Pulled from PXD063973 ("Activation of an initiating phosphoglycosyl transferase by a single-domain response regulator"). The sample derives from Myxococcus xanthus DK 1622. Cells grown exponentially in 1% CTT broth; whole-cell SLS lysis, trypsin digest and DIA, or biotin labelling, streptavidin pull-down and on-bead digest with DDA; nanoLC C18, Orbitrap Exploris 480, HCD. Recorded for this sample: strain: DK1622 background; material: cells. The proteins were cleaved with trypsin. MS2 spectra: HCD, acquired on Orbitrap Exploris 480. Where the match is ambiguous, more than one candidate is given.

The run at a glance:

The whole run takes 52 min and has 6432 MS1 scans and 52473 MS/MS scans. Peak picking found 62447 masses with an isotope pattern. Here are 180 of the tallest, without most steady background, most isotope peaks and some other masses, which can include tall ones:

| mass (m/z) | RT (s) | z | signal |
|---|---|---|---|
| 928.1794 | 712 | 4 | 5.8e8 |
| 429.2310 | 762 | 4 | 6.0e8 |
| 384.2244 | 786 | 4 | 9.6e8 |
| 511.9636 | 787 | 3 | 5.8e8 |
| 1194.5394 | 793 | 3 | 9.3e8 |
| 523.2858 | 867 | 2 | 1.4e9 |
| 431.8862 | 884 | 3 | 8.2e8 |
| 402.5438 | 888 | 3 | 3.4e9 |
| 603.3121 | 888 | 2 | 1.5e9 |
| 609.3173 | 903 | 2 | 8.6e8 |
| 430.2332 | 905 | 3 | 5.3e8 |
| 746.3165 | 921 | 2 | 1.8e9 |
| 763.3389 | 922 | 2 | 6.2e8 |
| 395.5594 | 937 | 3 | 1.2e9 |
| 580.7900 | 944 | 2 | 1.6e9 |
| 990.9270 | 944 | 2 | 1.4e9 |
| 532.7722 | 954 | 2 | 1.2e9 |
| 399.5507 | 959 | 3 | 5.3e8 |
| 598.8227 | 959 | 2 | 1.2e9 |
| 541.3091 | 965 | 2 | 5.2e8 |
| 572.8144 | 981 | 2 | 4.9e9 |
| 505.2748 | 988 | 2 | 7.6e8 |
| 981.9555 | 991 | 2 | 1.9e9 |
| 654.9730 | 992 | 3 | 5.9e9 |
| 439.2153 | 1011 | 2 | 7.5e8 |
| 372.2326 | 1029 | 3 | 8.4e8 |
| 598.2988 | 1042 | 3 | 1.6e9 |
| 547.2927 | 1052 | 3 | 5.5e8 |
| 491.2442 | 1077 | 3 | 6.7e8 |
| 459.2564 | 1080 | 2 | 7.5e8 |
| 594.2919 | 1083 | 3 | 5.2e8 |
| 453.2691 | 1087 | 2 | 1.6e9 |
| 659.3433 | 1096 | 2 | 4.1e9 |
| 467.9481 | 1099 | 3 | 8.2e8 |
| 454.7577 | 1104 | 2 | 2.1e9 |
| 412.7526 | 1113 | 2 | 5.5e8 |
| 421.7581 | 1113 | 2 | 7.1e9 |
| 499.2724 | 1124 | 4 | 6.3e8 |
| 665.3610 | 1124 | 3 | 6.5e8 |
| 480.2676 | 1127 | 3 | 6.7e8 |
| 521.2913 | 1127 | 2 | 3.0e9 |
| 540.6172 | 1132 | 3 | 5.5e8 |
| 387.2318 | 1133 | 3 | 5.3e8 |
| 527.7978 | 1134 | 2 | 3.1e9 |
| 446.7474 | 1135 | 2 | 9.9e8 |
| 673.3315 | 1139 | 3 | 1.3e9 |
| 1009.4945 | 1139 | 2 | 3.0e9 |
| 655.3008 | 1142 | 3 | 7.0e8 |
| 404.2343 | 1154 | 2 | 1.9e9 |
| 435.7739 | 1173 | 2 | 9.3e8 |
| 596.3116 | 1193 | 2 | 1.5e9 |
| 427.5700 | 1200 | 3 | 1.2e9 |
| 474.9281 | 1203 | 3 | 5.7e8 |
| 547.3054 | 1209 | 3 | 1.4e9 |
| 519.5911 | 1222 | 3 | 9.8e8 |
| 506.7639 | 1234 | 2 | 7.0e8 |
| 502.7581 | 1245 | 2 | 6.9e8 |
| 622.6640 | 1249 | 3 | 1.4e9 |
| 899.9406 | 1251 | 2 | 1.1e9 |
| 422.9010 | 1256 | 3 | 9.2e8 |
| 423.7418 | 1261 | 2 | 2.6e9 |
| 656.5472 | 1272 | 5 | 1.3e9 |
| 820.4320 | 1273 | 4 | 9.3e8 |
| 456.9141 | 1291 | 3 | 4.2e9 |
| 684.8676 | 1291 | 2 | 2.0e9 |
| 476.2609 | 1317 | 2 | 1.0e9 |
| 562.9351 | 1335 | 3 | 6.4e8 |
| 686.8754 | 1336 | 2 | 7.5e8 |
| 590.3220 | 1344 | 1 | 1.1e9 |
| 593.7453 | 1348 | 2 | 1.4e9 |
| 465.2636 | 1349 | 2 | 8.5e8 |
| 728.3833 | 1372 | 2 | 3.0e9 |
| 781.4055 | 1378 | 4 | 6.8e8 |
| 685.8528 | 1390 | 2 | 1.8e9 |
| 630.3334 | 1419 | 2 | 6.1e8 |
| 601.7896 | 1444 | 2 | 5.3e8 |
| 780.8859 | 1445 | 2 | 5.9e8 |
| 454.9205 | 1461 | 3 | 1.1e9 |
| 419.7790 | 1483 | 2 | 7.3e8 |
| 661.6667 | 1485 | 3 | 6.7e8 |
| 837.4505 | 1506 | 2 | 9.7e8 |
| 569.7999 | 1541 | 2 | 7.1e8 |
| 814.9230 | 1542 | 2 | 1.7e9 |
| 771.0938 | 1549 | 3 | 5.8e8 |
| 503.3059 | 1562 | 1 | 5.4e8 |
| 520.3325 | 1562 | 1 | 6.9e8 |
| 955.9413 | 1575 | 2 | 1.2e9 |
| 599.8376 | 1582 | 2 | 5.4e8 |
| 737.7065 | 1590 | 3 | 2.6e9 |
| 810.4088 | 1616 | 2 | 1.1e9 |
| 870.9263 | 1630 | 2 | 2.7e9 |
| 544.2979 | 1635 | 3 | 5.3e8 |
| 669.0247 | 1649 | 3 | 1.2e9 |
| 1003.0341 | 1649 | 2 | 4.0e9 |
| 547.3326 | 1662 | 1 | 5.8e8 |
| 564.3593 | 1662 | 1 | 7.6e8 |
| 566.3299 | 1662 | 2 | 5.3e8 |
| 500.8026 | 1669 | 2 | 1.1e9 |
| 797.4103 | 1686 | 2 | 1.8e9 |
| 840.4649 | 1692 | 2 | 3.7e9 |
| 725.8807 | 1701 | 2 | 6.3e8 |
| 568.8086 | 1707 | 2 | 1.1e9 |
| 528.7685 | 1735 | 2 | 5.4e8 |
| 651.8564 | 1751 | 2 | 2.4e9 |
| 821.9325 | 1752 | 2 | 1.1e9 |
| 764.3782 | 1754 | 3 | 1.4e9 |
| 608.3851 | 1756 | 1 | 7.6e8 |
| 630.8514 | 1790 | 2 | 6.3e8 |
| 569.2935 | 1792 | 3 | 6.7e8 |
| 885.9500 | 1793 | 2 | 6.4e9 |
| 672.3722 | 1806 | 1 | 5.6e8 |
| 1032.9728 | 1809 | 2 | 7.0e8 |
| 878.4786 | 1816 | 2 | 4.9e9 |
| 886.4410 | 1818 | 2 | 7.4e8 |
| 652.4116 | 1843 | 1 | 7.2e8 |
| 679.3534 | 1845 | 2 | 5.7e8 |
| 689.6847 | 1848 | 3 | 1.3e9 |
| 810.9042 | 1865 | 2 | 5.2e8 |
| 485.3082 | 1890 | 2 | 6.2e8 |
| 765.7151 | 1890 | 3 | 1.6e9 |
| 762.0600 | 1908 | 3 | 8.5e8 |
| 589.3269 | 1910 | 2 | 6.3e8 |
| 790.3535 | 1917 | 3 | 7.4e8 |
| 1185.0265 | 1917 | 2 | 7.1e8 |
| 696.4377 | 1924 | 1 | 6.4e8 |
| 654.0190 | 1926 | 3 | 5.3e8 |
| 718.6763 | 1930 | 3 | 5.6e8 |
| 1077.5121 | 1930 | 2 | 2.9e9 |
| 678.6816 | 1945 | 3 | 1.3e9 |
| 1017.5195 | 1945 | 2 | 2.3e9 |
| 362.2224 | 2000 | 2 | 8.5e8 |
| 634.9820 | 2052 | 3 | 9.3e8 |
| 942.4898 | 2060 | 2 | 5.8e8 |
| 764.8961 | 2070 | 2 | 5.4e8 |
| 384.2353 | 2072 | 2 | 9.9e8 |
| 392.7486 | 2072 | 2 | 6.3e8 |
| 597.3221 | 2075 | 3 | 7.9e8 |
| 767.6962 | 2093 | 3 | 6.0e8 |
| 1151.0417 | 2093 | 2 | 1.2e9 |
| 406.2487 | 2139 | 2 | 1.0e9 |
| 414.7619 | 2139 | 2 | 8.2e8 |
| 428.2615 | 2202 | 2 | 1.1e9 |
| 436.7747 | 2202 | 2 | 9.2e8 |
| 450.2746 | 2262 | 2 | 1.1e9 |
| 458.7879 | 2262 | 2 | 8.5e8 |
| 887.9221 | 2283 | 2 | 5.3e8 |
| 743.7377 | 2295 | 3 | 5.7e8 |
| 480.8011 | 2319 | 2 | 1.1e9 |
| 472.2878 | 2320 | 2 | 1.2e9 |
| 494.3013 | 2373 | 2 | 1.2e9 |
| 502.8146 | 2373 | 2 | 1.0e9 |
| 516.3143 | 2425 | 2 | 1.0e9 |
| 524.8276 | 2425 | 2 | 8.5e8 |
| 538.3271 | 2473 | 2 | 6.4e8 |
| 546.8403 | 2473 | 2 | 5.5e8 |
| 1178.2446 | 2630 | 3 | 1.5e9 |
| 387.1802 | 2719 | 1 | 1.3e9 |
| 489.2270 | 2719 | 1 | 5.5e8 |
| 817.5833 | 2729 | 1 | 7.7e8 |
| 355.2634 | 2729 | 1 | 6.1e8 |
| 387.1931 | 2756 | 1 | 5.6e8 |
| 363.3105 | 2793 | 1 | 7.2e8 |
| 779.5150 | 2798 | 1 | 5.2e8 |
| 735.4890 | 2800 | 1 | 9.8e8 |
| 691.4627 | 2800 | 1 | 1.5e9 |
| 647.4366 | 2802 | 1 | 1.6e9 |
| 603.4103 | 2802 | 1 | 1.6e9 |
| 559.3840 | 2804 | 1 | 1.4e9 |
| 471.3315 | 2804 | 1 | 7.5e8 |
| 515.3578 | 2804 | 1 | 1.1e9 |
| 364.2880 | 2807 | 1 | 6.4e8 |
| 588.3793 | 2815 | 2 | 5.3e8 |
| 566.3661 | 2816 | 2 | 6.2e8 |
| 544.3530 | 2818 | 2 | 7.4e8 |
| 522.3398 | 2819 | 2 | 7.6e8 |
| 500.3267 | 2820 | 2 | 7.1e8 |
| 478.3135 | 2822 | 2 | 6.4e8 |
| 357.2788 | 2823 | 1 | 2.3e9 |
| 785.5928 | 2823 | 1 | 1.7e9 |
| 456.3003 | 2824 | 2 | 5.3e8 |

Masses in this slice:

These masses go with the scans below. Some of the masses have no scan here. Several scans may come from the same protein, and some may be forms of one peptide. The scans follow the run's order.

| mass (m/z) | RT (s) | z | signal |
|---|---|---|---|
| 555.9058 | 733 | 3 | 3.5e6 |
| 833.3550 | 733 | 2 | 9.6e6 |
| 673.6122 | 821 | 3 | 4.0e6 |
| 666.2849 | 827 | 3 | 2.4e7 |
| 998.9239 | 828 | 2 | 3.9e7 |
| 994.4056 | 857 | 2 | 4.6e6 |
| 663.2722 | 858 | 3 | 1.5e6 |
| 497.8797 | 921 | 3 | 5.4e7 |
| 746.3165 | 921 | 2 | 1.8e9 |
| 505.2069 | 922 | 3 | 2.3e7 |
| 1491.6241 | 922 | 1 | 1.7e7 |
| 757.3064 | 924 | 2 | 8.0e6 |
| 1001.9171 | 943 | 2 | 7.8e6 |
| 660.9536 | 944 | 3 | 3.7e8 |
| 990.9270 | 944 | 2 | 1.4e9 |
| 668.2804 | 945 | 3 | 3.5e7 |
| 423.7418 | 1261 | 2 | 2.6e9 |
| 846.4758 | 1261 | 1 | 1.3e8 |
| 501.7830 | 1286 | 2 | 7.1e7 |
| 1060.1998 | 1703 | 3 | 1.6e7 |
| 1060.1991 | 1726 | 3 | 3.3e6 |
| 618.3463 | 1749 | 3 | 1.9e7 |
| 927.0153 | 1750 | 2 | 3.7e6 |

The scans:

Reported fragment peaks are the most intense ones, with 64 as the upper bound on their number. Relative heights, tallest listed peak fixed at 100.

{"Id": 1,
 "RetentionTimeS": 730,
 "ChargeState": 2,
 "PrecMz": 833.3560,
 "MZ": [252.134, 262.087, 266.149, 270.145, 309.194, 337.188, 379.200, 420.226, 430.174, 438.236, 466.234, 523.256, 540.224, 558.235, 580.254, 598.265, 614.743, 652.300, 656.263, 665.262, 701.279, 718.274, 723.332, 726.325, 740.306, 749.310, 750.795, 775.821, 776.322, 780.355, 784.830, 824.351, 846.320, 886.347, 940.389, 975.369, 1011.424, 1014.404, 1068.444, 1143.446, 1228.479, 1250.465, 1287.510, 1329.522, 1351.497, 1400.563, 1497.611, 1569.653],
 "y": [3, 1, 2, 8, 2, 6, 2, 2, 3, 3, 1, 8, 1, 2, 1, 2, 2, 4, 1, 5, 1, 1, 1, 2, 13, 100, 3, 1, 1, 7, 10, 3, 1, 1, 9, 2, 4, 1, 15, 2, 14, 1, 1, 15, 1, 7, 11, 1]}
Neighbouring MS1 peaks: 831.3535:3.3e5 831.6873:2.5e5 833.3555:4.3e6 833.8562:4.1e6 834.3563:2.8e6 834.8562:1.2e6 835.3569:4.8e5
Likeliest peptide: PAPATC[Carbamidomethyl]GAC[Carbamidomethyl]GAEGSMTK
Probability: 99%
Protein: Regulatory protein, FmdB family (MXAN_3699, Q1D637)
Fragment assignments: 379.200 is y3 | 466.234 is y4 | 523.256 is y5 | 652.300 is y6 | 723.332 is y7 | 780.355 is y8 | 940.389 is y9 | 1011.424 is y10 | 1068.444 is y11 | 1228.479 is y12 | 614.743 is y12++ | 1329.522 is y13 | 665.262 is y13++ | 1400.563 is y14 | 1497.611 is y15 | 749.310 is y15++ | 784.830 is y16++ | 266.149 is b3 | 337.188 is b4 | 438.236 is b5 | 598.265 is b6 | 726.325 is b8 | 886.347 is b9 | 1014.404 is b11 | 1143.446 is b12 | 1287.510 is b14 | 656.263 is y13-H2O++ | 740.306 is y15-H2O++ | 775.821 is y16-H2O++ | 776.322 is y16-NH3++ | 420.226 is b5-H2O | 580.254 is b6-H2O | 309.194 is a4 | 824.351 is prec-H2O++ | 252.134 is int(PAT-H2O) | 262.087 is int(TC[Carbamidomethyl]) | 270.145 is int(PAT) | 430.174 is int(PATC[Carbamidomethyl]) | 558.235 is int(PATC[Carbamidomethyl]GA)

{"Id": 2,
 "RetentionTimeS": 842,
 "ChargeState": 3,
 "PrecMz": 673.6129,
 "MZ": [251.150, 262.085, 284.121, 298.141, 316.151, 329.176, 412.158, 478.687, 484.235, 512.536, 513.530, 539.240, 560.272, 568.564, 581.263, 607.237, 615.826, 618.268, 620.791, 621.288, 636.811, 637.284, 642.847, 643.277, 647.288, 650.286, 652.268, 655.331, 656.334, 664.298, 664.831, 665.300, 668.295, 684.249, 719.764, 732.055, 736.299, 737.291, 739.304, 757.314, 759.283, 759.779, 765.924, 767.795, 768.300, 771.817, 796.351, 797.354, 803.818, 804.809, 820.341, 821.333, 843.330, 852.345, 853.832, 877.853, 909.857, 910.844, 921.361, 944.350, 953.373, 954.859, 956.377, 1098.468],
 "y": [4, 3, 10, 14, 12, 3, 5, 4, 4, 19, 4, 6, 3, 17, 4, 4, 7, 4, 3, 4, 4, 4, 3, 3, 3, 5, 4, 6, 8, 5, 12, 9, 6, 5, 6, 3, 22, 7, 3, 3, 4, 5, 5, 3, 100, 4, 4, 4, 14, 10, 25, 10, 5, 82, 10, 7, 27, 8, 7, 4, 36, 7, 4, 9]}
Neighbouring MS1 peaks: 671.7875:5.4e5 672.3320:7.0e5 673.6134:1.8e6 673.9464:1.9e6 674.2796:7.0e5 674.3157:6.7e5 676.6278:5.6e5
Likeliest peptide: no reliable match

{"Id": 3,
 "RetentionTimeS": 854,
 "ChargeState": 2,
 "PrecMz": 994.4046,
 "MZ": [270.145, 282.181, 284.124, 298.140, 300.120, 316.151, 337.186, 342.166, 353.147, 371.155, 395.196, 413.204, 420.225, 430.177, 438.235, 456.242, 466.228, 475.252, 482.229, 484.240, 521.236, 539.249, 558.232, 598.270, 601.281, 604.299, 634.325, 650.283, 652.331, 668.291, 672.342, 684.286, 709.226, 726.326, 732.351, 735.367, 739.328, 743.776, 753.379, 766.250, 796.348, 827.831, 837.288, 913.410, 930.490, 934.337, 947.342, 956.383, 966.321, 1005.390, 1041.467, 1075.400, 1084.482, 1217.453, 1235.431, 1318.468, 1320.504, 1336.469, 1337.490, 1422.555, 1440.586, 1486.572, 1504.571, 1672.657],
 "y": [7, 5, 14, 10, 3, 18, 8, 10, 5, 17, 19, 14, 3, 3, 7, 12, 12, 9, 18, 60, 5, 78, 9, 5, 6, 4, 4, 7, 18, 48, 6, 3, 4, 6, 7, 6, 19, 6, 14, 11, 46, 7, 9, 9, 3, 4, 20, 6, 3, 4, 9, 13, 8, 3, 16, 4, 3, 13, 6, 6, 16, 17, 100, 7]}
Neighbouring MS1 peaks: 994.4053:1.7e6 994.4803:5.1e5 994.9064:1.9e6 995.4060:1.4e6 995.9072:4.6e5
Likeliest peptide: ISDPAPATC[Carbamidomethyl]GAC[Trioxidation]GAEGSM[Oxidation]TK
Probability: 90%
Protein: Regulatory protein, FmdB family (MXAN_3699, Q1D637)
Fragment assignments: 395.196 is y3 | 482.229 is y4 | 539.249 is y5 | 668.291 is y6 | 739.328 is y7 | 796.348 is y8 | 947.342 is y9 | 1075.400 is y11 | 1235.431 is y12 | 1336.469 is y13 | 1504.571 is y15 | 1672.657 is y17 | 316.151 is b3 | 413.204 is b4 | 484.240 is b5 | 652.331 is b7 | 753.379 is b8 | 913.410 is b9 | 1041.467 is b11 | 475.252 is y5-CH4SO | 521.236 is y5-H2O | 650.283 is y6-H2O | 732.351 is y8-CH4SO | 1318.468 is y13-H2O | 1486.572 is y15-H2O | 743.776 is y15-H2O++ | 827.831 is y17-H2O++ | 298.140 is b3-H2O | 466.228 is b5-H2O | 634.325 is b7-H2O | 735.367 is b8-H2O | 456.242 is a5 | 270.145 is int(PAT) | 284.124 is int(DPA) | 300.120 is int(SDP) | 337.186 is int(PAPA) | 371.155 is int(SDPA) | 430.177 is int(PATC[Carbamidomethyl]) | 438.235 is int(PAPAT) | 558.232 is int(PATC[Carbamidomethyl]GA)

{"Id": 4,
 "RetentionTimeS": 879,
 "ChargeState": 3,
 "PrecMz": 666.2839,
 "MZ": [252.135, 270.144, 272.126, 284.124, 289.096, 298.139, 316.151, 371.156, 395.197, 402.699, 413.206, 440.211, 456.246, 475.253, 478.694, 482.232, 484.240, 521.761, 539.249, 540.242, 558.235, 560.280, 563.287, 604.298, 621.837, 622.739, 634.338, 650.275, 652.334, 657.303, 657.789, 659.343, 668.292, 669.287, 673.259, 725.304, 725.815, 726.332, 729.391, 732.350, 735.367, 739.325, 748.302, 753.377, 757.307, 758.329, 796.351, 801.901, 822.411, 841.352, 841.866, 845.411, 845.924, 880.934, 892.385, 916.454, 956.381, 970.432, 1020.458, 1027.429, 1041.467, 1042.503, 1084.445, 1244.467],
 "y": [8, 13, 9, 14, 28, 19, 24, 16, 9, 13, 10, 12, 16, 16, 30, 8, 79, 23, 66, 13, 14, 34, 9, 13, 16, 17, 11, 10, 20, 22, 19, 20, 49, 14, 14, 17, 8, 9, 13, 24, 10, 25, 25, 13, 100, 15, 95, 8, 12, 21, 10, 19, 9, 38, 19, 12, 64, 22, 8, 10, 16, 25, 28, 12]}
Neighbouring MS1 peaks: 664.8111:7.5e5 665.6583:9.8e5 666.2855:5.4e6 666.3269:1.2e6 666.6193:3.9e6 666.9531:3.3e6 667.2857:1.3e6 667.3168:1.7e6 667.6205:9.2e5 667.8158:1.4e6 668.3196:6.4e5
Against scan 3, the neutral mass is about 9.04 Da heavier. Recurring here: scan 3's b8, b11, y3, y4, y5, y6, y7 and y8. Shifted by that mass: scan 3's y9 to 956.381, y11 to 1084.445, y12 to 1244.467.
Likeliest peptide: ISDPAPATC[Carbamidomethyl]GAC[Carbamidomethyl]GAEGSM[Oxidation]TK
Probability: 99%
Protein: Regulatory protein, FmdB family (MXAN_3699, Q1D637)
Fragment assignments: 395.197 is y3 | 482.232 is y4 | 539.249 is y5 | 668.292 is y6 | 739.325 is y7 | 796.351 is y8 | 956.381 is y9 | 478.694 is y9++ | 1084.445 is y11 | 1244.467 is y12 | 622.739 is y12++ | 673.259 is y13++ | 757.307 is y15++ | 841.352 is y17++ | 316.151 is b3 | 413.206 is b4 | 484.240 is b5 | 652.334 is b7 | 753.377 is b8 | 970.432 is b10 | 1041.467 is b11 | 475.253 is y5-CH4SO | 604.298 is y6-CH4SO | 650.275 is y6-H2O | 732.350 is y8-CH4SO | 892.385 is y9-CH4SO | 725.304 is y15-CH4SO++ | 748.302 is y15-H2O++ | 298.139 is b3-H2O | 563.287 is b6-H2O | 735.367 is b8-H2O | 456.246 is a5 | 252.135 is int(PAT-H2O) | 270.144 is int(PAT) | 284.124 is int(DPA) | 289.096 is int(C[Carbamidomethyl]GA) | 371.156 is int(SDPA) | 558.235 is int(PATC[Carbamidomethyl]GA)

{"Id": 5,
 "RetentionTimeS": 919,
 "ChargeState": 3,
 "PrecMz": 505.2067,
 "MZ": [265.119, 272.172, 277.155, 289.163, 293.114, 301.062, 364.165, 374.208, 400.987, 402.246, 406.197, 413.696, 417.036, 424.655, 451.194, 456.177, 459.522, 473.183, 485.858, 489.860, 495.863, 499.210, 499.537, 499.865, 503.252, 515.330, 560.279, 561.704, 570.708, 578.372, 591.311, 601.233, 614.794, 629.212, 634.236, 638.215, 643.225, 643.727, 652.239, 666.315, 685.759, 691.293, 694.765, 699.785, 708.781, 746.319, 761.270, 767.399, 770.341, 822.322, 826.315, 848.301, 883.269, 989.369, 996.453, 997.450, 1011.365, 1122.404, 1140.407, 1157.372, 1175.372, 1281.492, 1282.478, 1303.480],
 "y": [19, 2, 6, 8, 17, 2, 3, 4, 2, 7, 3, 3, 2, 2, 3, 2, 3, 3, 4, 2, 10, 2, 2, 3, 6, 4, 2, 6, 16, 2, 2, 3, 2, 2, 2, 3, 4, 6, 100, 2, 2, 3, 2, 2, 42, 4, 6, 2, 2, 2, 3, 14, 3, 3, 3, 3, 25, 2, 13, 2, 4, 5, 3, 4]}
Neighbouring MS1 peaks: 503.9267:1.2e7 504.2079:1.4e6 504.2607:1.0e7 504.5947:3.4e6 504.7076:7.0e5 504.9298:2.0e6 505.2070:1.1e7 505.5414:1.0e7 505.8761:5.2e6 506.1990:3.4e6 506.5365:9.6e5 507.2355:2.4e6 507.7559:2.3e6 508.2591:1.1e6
Likeliest peptide: unassigned

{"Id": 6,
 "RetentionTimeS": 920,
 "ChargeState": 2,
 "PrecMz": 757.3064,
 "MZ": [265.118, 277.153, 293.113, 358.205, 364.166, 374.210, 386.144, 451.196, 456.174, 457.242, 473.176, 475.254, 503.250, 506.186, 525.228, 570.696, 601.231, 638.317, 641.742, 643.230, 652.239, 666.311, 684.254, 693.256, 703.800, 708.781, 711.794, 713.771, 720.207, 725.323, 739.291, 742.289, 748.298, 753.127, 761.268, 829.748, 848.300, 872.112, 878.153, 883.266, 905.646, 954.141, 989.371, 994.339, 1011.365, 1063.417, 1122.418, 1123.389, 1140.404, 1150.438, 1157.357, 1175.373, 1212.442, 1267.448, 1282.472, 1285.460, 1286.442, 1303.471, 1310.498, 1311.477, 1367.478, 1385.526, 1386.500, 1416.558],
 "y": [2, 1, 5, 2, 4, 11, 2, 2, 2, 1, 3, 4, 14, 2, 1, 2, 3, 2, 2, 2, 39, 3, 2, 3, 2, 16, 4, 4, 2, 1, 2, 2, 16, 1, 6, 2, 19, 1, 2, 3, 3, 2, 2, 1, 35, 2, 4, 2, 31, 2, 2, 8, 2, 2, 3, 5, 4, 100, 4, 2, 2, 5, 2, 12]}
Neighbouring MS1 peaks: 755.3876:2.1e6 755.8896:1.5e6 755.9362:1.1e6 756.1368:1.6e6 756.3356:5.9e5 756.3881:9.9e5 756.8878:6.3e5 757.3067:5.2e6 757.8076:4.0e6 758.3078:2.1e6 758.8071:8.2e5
Likeliest peptide: none found

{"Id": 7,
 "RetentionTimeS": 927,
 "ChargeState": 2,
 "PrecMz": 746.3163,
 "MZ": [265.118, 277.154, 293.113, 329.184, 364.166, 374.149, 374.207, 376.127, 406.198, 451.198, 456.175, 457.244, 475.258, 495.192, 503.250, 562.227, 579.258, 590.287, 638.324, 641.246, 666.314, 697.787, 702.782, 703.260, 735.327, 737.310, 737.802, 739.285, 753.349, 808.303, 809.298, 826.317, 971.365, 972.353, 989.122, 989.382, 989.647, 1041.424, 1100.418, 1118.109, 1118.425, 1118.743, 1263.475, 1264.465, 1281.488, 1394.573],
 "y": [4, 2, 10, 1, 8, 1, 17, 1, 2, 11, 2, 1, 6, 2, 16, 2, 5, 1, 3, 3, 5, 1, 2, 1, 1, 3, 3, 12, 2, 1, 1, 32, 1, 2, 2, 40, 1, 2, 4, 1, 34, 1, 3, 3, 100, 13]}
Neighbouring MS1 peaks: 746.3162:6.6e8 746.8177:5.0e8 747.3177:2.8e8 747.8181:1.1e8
Likeliest peptide: PIYEYSC[Carbamidomethyl]QSC[Carbamidomethyl]GK
Probability: 99%
Protein: Regulatory protein, FmdB family (MXAN_3699, Q1D637)
Fragment assignments: 364.166 is y3 | 451.198 is y4 | 579.258 is y5 | 739.285 is y6 | 826.317 is y7 | 989.382 is y8 | 495.192 is y8++ | 1118.425 is y9 | 1281.488 is y10 | 641.246 is y10++ | 1394.573 is y11 | 697.787 is y11++ | 374.207 is b3 | 503.250 is b4 | 666.314 is b5 | 753.349 is b6 | 1041.424 is b8 | 562.227 is y5-NH3 | 808.303 is y7-H2O | 809.298 is y7-NH3 | 971.365 is y8-H2O | 972.353 is y8-NH3 | 1100.418 is y9-H2O | 1263.475 is y10-H2O | 1264.465 is y10-NH3 | 735.327 is b6-H2O | 475.258 is a4 | 737.310 is prec-H2O++ | 737.802 is prec-NH3++ | 265.118 is int(YE-CO) | 277.154 is int(IY) | 293.113 is int(YE) | 376.127 is int(SC[Carbamidomethyl]Q) | 406.198 is int(IYE) | 456.175 is int(YEY)

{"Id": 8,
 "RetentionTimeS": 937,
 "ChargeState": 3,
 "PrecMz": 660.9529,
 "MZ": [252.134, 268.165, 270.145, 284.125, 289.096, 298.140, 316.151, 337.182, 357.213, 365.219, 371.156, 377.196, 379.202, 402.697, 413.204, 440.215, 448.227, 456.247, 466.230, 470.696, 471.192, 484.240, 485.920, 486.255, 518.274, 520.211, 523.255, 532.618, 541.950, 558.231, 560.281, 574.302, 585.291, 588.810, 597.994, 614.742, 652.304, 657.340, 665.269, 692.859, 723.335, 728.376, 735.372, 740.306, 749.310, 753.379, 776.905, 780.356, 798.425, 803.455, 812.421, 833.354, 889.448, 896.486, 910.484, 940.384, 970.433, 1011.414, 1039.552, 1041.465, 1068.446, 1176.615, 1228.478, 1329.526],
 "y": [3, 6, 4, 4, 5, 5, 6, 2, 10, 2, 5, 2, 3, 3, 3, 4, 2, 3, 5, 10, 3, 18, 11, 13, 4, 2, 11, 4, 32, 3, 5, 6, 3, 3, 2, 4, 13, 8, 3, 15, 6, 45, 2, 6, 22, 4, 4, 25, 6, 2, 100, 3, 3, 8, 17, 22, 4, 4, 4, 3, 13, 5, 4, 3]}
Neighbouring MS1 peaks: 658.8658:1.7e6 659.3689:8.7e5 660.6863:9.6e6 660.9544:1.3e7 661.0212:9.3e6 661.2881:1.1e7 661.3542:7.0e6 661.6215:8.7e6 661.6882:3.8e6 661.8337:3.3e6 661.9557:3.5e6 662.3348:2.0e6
Relative to scan 4, the neutral mass is about 15.99 Da lighter. Recurring here: that scan's b3, b4, b5, b8, b10 and b11. Moved by the same mass: scan 4's y3 to 379.202, y4 to 466.230, y5 to 523.255, y7 to 723.335, y8 to 780.356.
Likeliest peptide: ISDPAPATC[Carbamidomethyl]GAC[Carbamidomethyl]GAEGSMTK
Probability: 99%
Protein: Regulatory protein, FmdB family (MXAN_3699, Q1D637)
Fragment assignments: 379.202 is y3 | 466.230 is y4 | 523.255 is y5 | 723.335 is y7 | 780.356 is y8 | 940.384 is y9 | 470.696 is y9++ | 1068.446 is y11 | 1228.478 is y12 | 614.742 is y12++ | 1329.526 is y13 | 665.269 is y13++ | 749.310 is y15++ | 833.354 is y17++ | 316.151 is b3 | 413.204 is b4 | 484.240 is b5 | 753.379 is b8 | 970.433 is b10 | 1041.465 is b11 | 448.227 is y4-H2O | 740.306 is y15-H2O++ | 298.140 is b3-H2O | 735.372 is b8-H2O | 456.247 is a5 | 252.134 is int(PAT-H2O) | 270.145 is int(PAT) | 284.125 is int(DPA) | 289.096 is int(C[Carbamidomethyl]GA) | 371.156 is int(SDPA) | 558.231 is int(PATC[Carbamidomethyl]GA)

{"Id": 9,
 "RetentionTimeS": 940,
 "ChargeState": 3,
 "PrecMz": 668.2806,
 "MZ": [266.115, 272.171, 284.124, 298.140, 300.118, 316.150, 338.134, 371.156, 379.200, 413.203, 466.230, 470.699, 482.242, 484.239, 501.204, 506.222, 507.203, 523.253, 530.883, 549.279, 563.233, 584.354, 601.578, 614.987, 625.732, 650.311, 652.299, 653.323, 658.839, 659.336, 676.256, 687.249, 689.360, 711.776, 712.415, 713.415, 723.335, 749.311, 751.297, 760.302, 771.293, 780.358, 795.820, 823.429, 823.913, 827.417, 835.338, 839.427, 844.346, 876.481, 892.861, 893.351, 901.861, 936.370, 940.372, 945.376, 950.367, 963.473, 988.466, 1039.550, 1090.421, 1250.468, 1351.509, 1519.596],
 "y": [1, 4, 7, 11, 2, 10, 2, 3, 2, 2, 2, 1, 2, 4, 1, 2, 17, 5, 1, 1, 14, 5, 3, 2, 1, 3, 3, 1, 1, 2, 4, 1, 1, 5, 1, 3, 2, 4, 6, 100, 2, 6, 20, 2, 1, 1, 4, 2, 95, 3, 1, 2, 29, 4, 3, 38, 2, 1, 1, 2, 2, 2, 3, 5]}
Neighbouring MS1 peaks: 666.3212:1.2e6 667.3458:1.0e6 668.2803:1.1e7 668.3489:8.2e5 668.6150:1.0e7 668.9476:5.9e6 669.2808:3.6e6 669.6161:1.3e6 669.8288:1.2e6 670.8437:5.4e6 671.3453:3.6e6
Likeliest peptide: no confident match

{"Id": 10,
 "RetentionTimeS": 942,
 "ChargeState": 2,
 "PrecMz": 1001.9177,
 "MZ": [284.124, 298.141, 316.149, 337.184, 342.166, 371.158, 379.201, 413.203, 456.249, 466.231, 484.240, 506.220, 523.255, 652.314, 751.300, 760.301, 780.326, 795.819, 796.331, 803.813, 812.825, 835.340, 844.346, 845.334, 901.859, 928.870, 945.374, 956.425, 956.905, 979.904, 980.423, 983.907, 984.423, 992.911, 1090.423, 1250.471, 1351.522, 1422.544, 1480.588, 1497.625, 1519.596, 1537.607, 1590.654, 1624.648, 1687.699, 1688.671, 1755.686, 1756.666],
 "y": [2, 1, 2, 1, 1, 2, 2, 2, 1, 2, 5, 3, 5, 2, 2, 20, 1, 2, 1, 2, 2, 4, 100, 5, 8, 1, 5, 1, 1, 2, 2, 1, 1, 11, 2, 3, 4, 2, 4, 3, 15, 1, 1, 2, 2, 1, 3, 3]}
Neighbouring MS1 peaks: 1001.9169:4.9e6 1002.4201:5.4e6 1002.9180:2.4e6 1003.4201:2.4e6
Against scan 8, this peptide measures about 21.98 Da heavier. Recurring here: scan 8's b3, b4, b5, y3, y4 and y5. Moved by the same mass, divided by the ion's charge: scan 8's y11 to 1090.423, y12 to 1250.471, y13 to 1351.522, y15++ to 760.301, y17++ to 844.346.
Likeliest peptide: ISDPAPATC[Carbamidomethyl]GAC[Carbamidomethyl]GAEGSMTK + a sodium ion in place of a proton (+21.982 Da) (site open)
Probability: 90%
Protein: Regulatory protein, FmdB family (MXAN_3699, Q1D637)
Fragment assignments: 379.201 is y3 | 466.231 is y4 | 523.255 is y5 | 1090.423 is y11 | 1250.471 is y12 | 1351.522 is y13 | 1422.544 is y14 | 1519.596 is y15 | 760.301 is y15++ | 1590.654 is y16 | 795.819 is y16++ | 1687.699 is y17 | 844.346 is y17++ | 901.859 is y18++ | 945.374 is y19++ | 316.149 is b3 | 413.203 is b4 | 484.240 is b5 | 1480.588 is b15 | 1537.607 is b16 | 1624.648 is b17 | 1755.686 is b18 | 506.220 is y5-NH3 | 751.300 is y15-H2O++ | 835.340 is y17-H2O++ | 298.141 is b3-H2O | 456.249 is a5 | 992.911 is prec-H2O++ | 284.124 is int(DPA) | 337.184 is int(PAPA) | 371.158 is int(SDPA)

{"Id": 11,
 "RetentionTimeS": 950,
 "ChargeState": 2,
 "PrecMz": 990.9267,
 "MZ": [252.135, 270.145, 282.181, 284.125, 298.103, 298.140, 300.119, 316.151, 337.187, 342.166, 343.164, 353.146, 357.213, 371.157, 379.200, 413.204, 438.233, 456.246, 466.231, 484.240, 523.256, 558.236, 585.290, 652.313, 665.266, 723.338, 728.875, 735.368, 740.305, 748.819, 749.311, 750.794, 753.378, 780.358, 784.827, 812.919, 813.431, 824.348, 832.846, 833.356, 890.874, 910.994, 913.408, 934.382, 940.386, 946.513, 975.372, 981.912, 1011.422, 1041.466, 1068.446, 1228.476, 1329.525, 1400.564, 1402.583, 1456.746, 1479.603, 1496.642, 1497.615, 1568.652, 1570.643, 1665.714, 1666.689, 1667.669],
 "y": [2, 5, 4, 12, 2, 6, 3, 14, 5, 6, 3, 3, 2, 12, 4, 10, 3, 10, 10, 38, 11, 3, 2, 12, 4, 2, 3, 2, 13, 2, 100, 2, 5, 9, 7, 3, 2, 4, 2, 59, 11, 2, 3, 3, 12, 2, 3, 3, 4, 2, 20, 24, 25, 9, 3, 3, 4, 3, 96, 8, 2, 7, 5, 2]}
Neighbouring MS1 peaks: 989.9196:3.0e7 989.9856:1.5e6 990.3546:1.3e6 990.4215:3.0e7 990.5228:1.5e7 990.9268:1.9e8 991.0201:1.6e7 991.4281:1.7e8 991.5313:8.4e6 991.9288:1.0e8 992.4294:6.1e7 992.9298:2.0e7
The same neutral mass as scan 8, at another charge and at about the same time. Shared peaks include scan 8's y8, y9, y11, y12, y13, y13++, y15++ and y17++.
Likeliest peptide: ISDPAPATC[Carbamidomethyl]GAC[Carbamidomethyl]GAEGSMTK
Probability: 99%
Protein: Regulatory protein, FmdB family (MXAN_3699, Q1D637)
Fragment assignments: 379.200 is y3 | 466.231 is y4 | 523.256 is y5 | 723.338 is y7 | 780.358 is y8 | 940.386 is y9 | 1011.422 is y10 | 1068.446 is y11 | 1228.476 is y12 | 1329.525 is y13 | 665.266 is y13++ | 1400.564 is y14 | 1497.615 is y15 | 749.311 is y15++ | 1568.652 is y16 | 784.827 is y16++ | 1665.714 is y17 | 833.356 is y17++ | 890.874 is y18++ | 934.382 is y19++ | 316.151 is b3 | 413.204 is b4 | 484.240 is b5 | 753.378 is b8 | 913.408 is b9 | 1041.466 is b11 | 1479.603 is y15-H2O | 740.305 is y15-H2O++ | 824.348 is y17-H2O++ | 298.140 is b3-H2O | 735.368 is b8-H2O | 456.246 is a5 | 252.135 is int(PAT-H2O) | 270.145 is int(PAT) | 284.125 is int(DPA) | 300.119 is int(SDP) | 337.187 is int(PAPA) | 371.157 is int(SDPA) | 438.233 is int(PAPAT) | 558.236 is int(PATC[Carbamidomethyl]GA)

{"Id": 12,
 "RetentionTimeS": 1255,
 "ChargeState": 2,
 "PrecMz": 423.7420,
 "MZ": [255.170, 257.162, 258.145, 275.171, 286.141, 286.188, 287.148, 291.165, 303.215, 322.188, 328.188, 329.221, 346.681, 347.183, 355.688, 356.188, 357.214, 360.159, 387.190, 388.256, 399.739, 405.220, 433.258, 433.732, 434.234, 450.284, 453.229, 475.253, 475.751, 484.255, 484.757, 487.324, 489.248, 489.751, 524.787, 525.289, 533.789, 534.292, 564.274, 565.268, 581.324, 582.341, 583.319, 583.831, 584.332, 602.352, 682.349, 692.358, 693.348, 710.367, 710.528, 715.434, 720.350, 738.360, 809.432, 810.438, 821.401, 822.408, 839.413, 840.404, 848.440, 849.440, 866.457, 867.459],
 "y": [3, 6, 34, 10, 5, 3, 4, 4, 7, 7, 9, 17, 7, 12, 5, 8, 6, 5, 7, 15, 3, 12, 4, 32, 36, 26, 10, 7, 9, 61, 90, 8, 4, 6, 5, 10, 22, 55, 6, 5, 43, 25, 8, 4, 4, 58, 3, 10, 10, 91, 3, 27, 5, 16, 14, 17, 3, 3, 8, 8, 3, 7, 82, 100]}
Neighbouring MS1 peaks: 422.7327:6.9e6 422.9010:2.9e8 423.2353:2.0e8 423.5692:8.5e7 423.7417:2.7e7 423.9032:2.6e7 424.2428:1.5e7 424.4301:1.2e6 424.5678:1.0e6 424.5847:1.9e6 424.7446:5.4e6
Likeliest peptide: MIDVLQK
Probability: 90%
Protein: Regulatory protein, FmdB family (MXAN_3699, Q1D637)
Fragment assignments: 275.171 is y2 | 388.256 is y3 | 487.324 is y4 | 602.352 is y5 | 715.434 is y6 | 360.159 is b3 | 257.162 is y2-H2O | 258.145 is y2-NH3
Likely also present: TVVTGVEMFRK/3 at m/z 422.90, with 303.215 is y2 | 450.284 is y3 | 581.324 is y4 | 710.367 is y5 | 809.432 is y6 | 866.457 is y7

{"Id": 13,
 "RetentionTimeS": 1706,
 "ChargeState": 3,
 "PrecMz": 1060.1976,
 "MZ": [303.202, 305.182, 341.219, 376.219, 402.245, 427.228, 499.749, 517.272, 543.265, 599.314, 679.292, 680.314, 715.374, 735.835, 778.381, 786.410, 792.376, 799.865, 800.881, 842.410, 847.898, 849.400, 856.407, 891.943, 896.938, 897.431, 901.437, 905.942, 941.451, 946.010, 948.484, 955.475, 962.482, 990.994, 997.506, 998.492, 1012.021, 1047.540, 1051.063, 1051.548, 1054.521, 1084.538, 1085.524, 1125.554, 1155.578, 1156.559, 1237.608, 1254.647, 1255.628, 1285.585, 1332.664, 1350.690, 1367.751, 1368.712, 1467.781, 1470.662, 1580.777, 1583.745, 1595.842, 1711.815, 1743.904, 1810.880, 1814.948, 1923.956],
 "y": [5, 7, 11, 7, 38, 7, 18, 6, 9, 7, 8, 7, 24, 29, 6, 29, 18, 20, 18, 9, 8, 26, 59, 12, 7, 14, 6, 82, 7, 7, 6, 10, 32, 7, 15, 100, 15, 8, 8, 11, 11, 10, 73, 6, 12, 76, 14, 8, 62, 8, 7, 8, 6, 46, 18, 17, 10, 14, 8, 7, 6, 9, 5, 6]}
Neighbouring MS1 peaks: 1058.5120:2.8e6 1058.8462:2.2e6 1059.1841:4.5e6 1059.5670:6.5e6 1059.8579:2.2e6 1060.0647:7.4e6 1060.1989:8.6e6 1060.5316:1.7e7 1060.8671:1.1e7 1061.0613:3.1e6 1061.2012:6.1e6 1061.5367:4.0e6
Likeliest peptide: LPESGLRADDAC[Carbamidomethyl]GQLQVIVASPDAPTN[Deamidated]GLGR
Probability: 98%
Protein: Uncharacterized protein (MXAN_7212, Q1CW98)
Fragment assignments: 402.245 is y4 | 517.272 is y5 | 715.374 is y7 | 786.410 is y8 | 901.437 is y9 | 998.492 is y10 | 499.749 is y10++ | 1085.524 is y11 | 543.265 is y11++ | 1156.559 is y12 | 1255.628 is y13 | 1368.712 is y14 | 1467.781 is y15 | 1595.842 is y16 | 1054.521 is b10 | 1125.554 is b11 | 1285.585 is b12 | 1470.662 is b14 | 735.835 is b14++ | 1583.745 is b15 | 792.376 is b15++ | 1711.815 is b16 | 856.407 is b16++ | 1810.880 is b17 | 905.942 is b17++ | 1923.956 is b18 | 962.482 is b18++ | 1012.021 is b19++ | 1047.540 is b20++ | 1237.608 is y13-H2O | 1350.690 is y14-H2O | 847.898 is b16-NH3++ | 896.938 is b17-H2O++ | 897.431 is b17-NH3++ | 341.219 is int(LQV) | 427.228 is int(GQLQ)

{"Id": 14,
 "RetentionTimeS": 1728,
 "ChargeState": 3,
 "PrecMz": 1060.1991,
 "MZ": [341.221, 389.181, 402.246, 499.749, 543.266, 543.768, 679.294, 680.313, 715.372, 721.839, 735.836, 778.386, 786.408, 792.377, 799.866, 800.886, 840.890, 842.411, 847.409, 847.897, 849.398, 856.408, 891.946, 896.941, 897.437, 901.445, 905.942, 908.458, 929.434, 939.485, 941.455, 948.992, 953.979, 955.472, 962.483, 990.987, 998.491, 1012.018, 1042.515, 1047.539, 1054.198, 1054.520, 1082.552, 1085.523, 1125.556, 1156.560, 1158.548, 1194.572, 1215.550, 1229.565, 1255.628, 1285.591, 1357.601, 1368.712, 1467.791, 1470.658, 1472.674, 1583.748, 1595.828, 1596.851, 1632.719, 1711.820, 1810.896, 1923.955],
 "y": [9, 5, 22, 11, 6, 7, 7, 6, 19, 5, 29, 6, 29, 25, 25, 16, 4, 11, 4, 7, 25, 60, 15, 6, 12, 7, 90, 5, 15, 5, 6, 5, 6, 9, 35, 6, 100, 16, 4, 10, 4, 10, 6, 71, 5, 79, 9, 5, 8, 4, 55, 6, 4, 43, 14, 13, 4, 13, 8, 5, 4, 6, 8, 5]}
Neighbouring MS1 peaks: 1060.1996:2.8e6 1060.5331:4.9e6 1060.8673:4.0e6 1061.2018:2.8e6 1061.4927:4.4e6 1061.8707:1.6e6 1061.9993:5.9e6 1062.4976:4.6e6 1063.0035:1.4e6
The same precursor as scan 13 and at about the same time. Recurring here: scan 13's y10++, y11, y11++, y12, y13, y14, y15 and y16.
Likeliest peptide: LPESGLRADDAC[Carbamidomethyl]GQLQVIVASPDAPTN[Deamidated]GLGR
Probability: 95%
Protein: Uncharacterized protein (MXAN_7212, Q1CW98)
Fragment assignments: 402.246 is y4 | 715.372 is y7 | 786.408 is y8 | 901.445 is y9 | 998.491 is y10 | 499.749 is y10++ | 1085.523 is y11 | 543.266 is y11++ | 1156.560 is y12 | 1255.628 is y13 | 1368.712 is y14 | 1467.791 is y15 | 1595.828 is y16 | 939.485 is b9 | 1054.520 is b10 | 1125.556 is b11 | 1285.591 is b12 | 1470.658 is b14 | 735.836 is b14++ | 1583.748 is b15 | 792.377 is b15++ | 1711.820 is b16 | 856.408 is b16++ | 1810.896 is b17 | 905.942 is b17++ | 1923.955 is b18 | 962.483 is b18++ | 1012.018 is b19++ | 1047.539 is b20++ | 847.409 is b16-H2O++ | 847.897 is b16-NH3++ | 896.941 is b17-H2O++ | 897.437 is b17-NH3++ | 953.979 is b18-NH3++ | 1082.552 is b21-NH3++ | 1054.198 is prec-H2O+++ | 341.221 is int(LQV) | 543.768 is y11++ iso1

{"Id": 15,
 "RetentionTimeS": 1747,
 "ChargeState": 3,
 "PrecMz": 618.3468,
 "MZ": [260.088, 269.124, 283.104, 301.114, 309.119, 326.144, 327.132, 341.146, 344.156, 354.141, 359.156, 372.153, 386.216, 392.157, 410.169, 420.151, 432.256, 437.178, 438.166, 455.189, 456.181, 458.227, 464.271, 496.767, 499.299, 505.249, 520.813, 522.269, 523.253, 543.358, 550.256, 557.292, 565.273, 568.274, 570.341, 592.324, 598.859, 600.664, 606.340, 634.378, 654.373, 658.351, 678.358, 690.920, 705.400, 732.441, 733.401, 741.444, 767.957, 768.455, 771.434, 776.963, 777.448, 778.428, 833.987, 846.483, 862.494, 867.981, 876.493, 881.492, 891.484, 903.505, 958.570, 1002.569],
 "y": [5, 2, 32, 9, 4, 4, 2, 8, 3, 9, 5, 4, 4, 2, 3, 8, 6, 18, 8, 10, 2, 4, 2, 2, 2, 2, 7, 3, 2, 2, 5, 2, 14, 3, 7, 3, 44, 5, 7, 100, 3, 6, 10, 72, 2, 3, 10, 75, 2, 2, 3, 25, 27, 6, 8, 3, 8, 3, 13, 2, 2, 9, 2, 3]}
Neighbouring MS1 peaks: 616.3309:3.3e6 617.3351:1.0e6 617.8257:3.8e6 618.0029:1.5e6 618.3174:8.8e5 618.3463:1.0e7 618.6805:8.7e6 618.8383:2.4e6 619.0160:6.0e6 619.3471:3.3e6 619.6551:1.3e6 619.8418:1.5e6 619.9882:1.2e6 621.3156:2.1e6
Likeliest peptide: EGNATIAGVIRLPESGLR
Probability: 99%
Protein: Uncharacterized protein (MXAN_7212, Q1CW98)
Fragment assignments: 432.256 is y4 | 658.351 is y6 | 771.434 is y7 | 464.271 is y8++ | 520.813 is y9++ | 598.859 is y11++ | 634.378 is y12++ | 690.920 is y13++ | 741.444 is y14++ | 776.963 is y15++ | 833.987 is y16++ | 862.494 is y17++ | 301.114 is b3 | 372.153 is b4 | 732.441 is y14-H2O++ | 767.957 is y15-H2O++ | 768.455 is y15-NH3++ | 283.104 is b3-H2O | 354.141 is b4-H2O | 455.189 is b5-H2O | 568.274 is b6-H2O | 344.156 is a4
Likely also present: SFVGLYALPNR/2 at m/z 618.84, with 386.216 is y3 | 499.299 is y4 | 733.401 is y6 | 846.483 is y7 | 903.505 is y8 | 1002.569 is y9

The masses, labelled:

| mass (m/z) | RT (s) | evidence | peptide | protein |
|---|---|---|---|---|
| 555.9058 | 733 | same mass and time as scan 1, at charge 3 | PAPATC[Carbamidomethyl]GAC[Carbamidomethyl]GAEGSMTK | Regulatory protein, FmdB family (Q1D637) |
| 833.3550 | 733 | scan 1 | PAPATC[Carbamidomethyl]GAC[Carbamidomethyl]GAEGSMTK | Regulatory protein, FmdB family (Q1D637) |
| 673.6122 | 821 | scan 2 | unknown | - |
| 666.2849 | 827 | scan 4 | ISDPAPATC[Carbamidomethyl]GAC[Carbamidomethyl]GAEGSM[Oxidation]TK | Regulatory protein, FmdB family (Q1D637) |
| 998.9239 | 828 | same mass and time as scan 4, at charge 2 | ISDPAPATC[Carbamidomethyl]GAC[Carbamidomethyl]GAEGSM[Oxidation]TK | Regulatory protein, FmdB family (Q1D637) |
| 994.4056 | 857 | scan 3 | ISDPAPATC[Carbamidomethyl]GAC[Trioxidation]GAEGSM[Oxidation]TK | Regulatory protein, FmdB family (Q1D637) |
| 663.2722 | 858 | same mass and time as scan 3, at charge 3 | ISDPAPATC[Carbamidomethyl]GAC[Trioxidation]GAEGSM[Oxidation]TK | Regulatory protein, FmdB family (Q1D637) |
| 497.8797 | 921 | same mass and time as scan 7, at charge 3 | PIYEYSC[Carbamidomethyl]QSC[Carbamidomethyl]GK | Regulatory protein, FmdB family (Q1D637) |
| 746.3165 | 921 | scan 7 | PIYEYSC[Carbamidomethyl]QSC[Carbamidomethyl]GK | Regulatory protein, FmdB family (Q1D637) |
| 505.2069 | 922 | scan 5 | unknown | - |
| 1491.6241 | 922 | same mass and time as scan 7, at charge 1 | PIYEYSC[Carbamidomethyl]QSC[Carbamidomethyl]GK | Regulatory protein, FmdB family (Q1D637) |
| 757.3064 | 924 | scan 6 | unknown | - |
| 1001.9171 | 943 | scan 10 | ISDPAPATC[Carbamidomethyl]GAC[Carbamidomethyl]GAEGSMTK with a sodium ion in place of a proton (+21.982 Da); the site is not settled | Regulatory protein, FmdB family (Q1D637) |
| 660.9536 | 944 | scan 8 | ISDPAPATC[Carbamidomethyl]GAC[Carbamidomethyl]GAEGSMTK | Regulatory protein, FmdB family (Q1D637) |
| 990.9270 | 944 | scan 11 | ISDPAPATC[Carbamidomethyl]GAC[Carbamidomethyl]GAEGSMTK | Regulatory protein, FmdB family (Q1D637) |
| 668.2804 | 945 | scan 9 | unknown | - |
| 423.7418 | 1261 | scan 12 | MIDVLQK | Regulatory protein, FmdB family (Q1D637) |
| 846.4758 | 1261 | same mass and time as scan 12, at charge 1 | MIDVLQK | Regulatory protein, FmdB family (Q1D637) |
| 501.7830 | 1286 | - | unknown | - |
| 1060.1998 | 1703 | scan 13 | LPESGLRADDAC[Carbamidomethyl]GQLQVIVASPDAPTN[Deamidated]GLGR | Uncharacterized protein (Q1CW98) |
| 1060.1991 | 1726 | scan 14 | LPESGLRADDAC[Carbamidomethyl]GQLQVIVASPDAPTN[Deamidated]GLGR | Uncharacterized protein (Q1CW98) |
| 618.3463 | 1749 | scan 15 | EGNATIAGVIRLPESGLR | Uncharacterized protein (Q1CW98) |
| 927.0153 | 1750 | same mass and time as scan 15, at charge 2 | EGNATIAGVIRLPESGLR | Uncharacterized protein (Q1CW98) |

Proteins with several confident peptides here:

- Scans 1, 3, 4, 7, 8, 10, 11 and 12: 4 peptides of Regulatory protein, FmdB family (MXAN_3699, Q1D637). These scans cover residues 2-40 of its 105 residues.
- Scans 13, 14 and 15: 2 peptides of Uncharacterized protein (MXAN_7212, Q1CW98). These scans cover residues 38-79 of its 148 residues.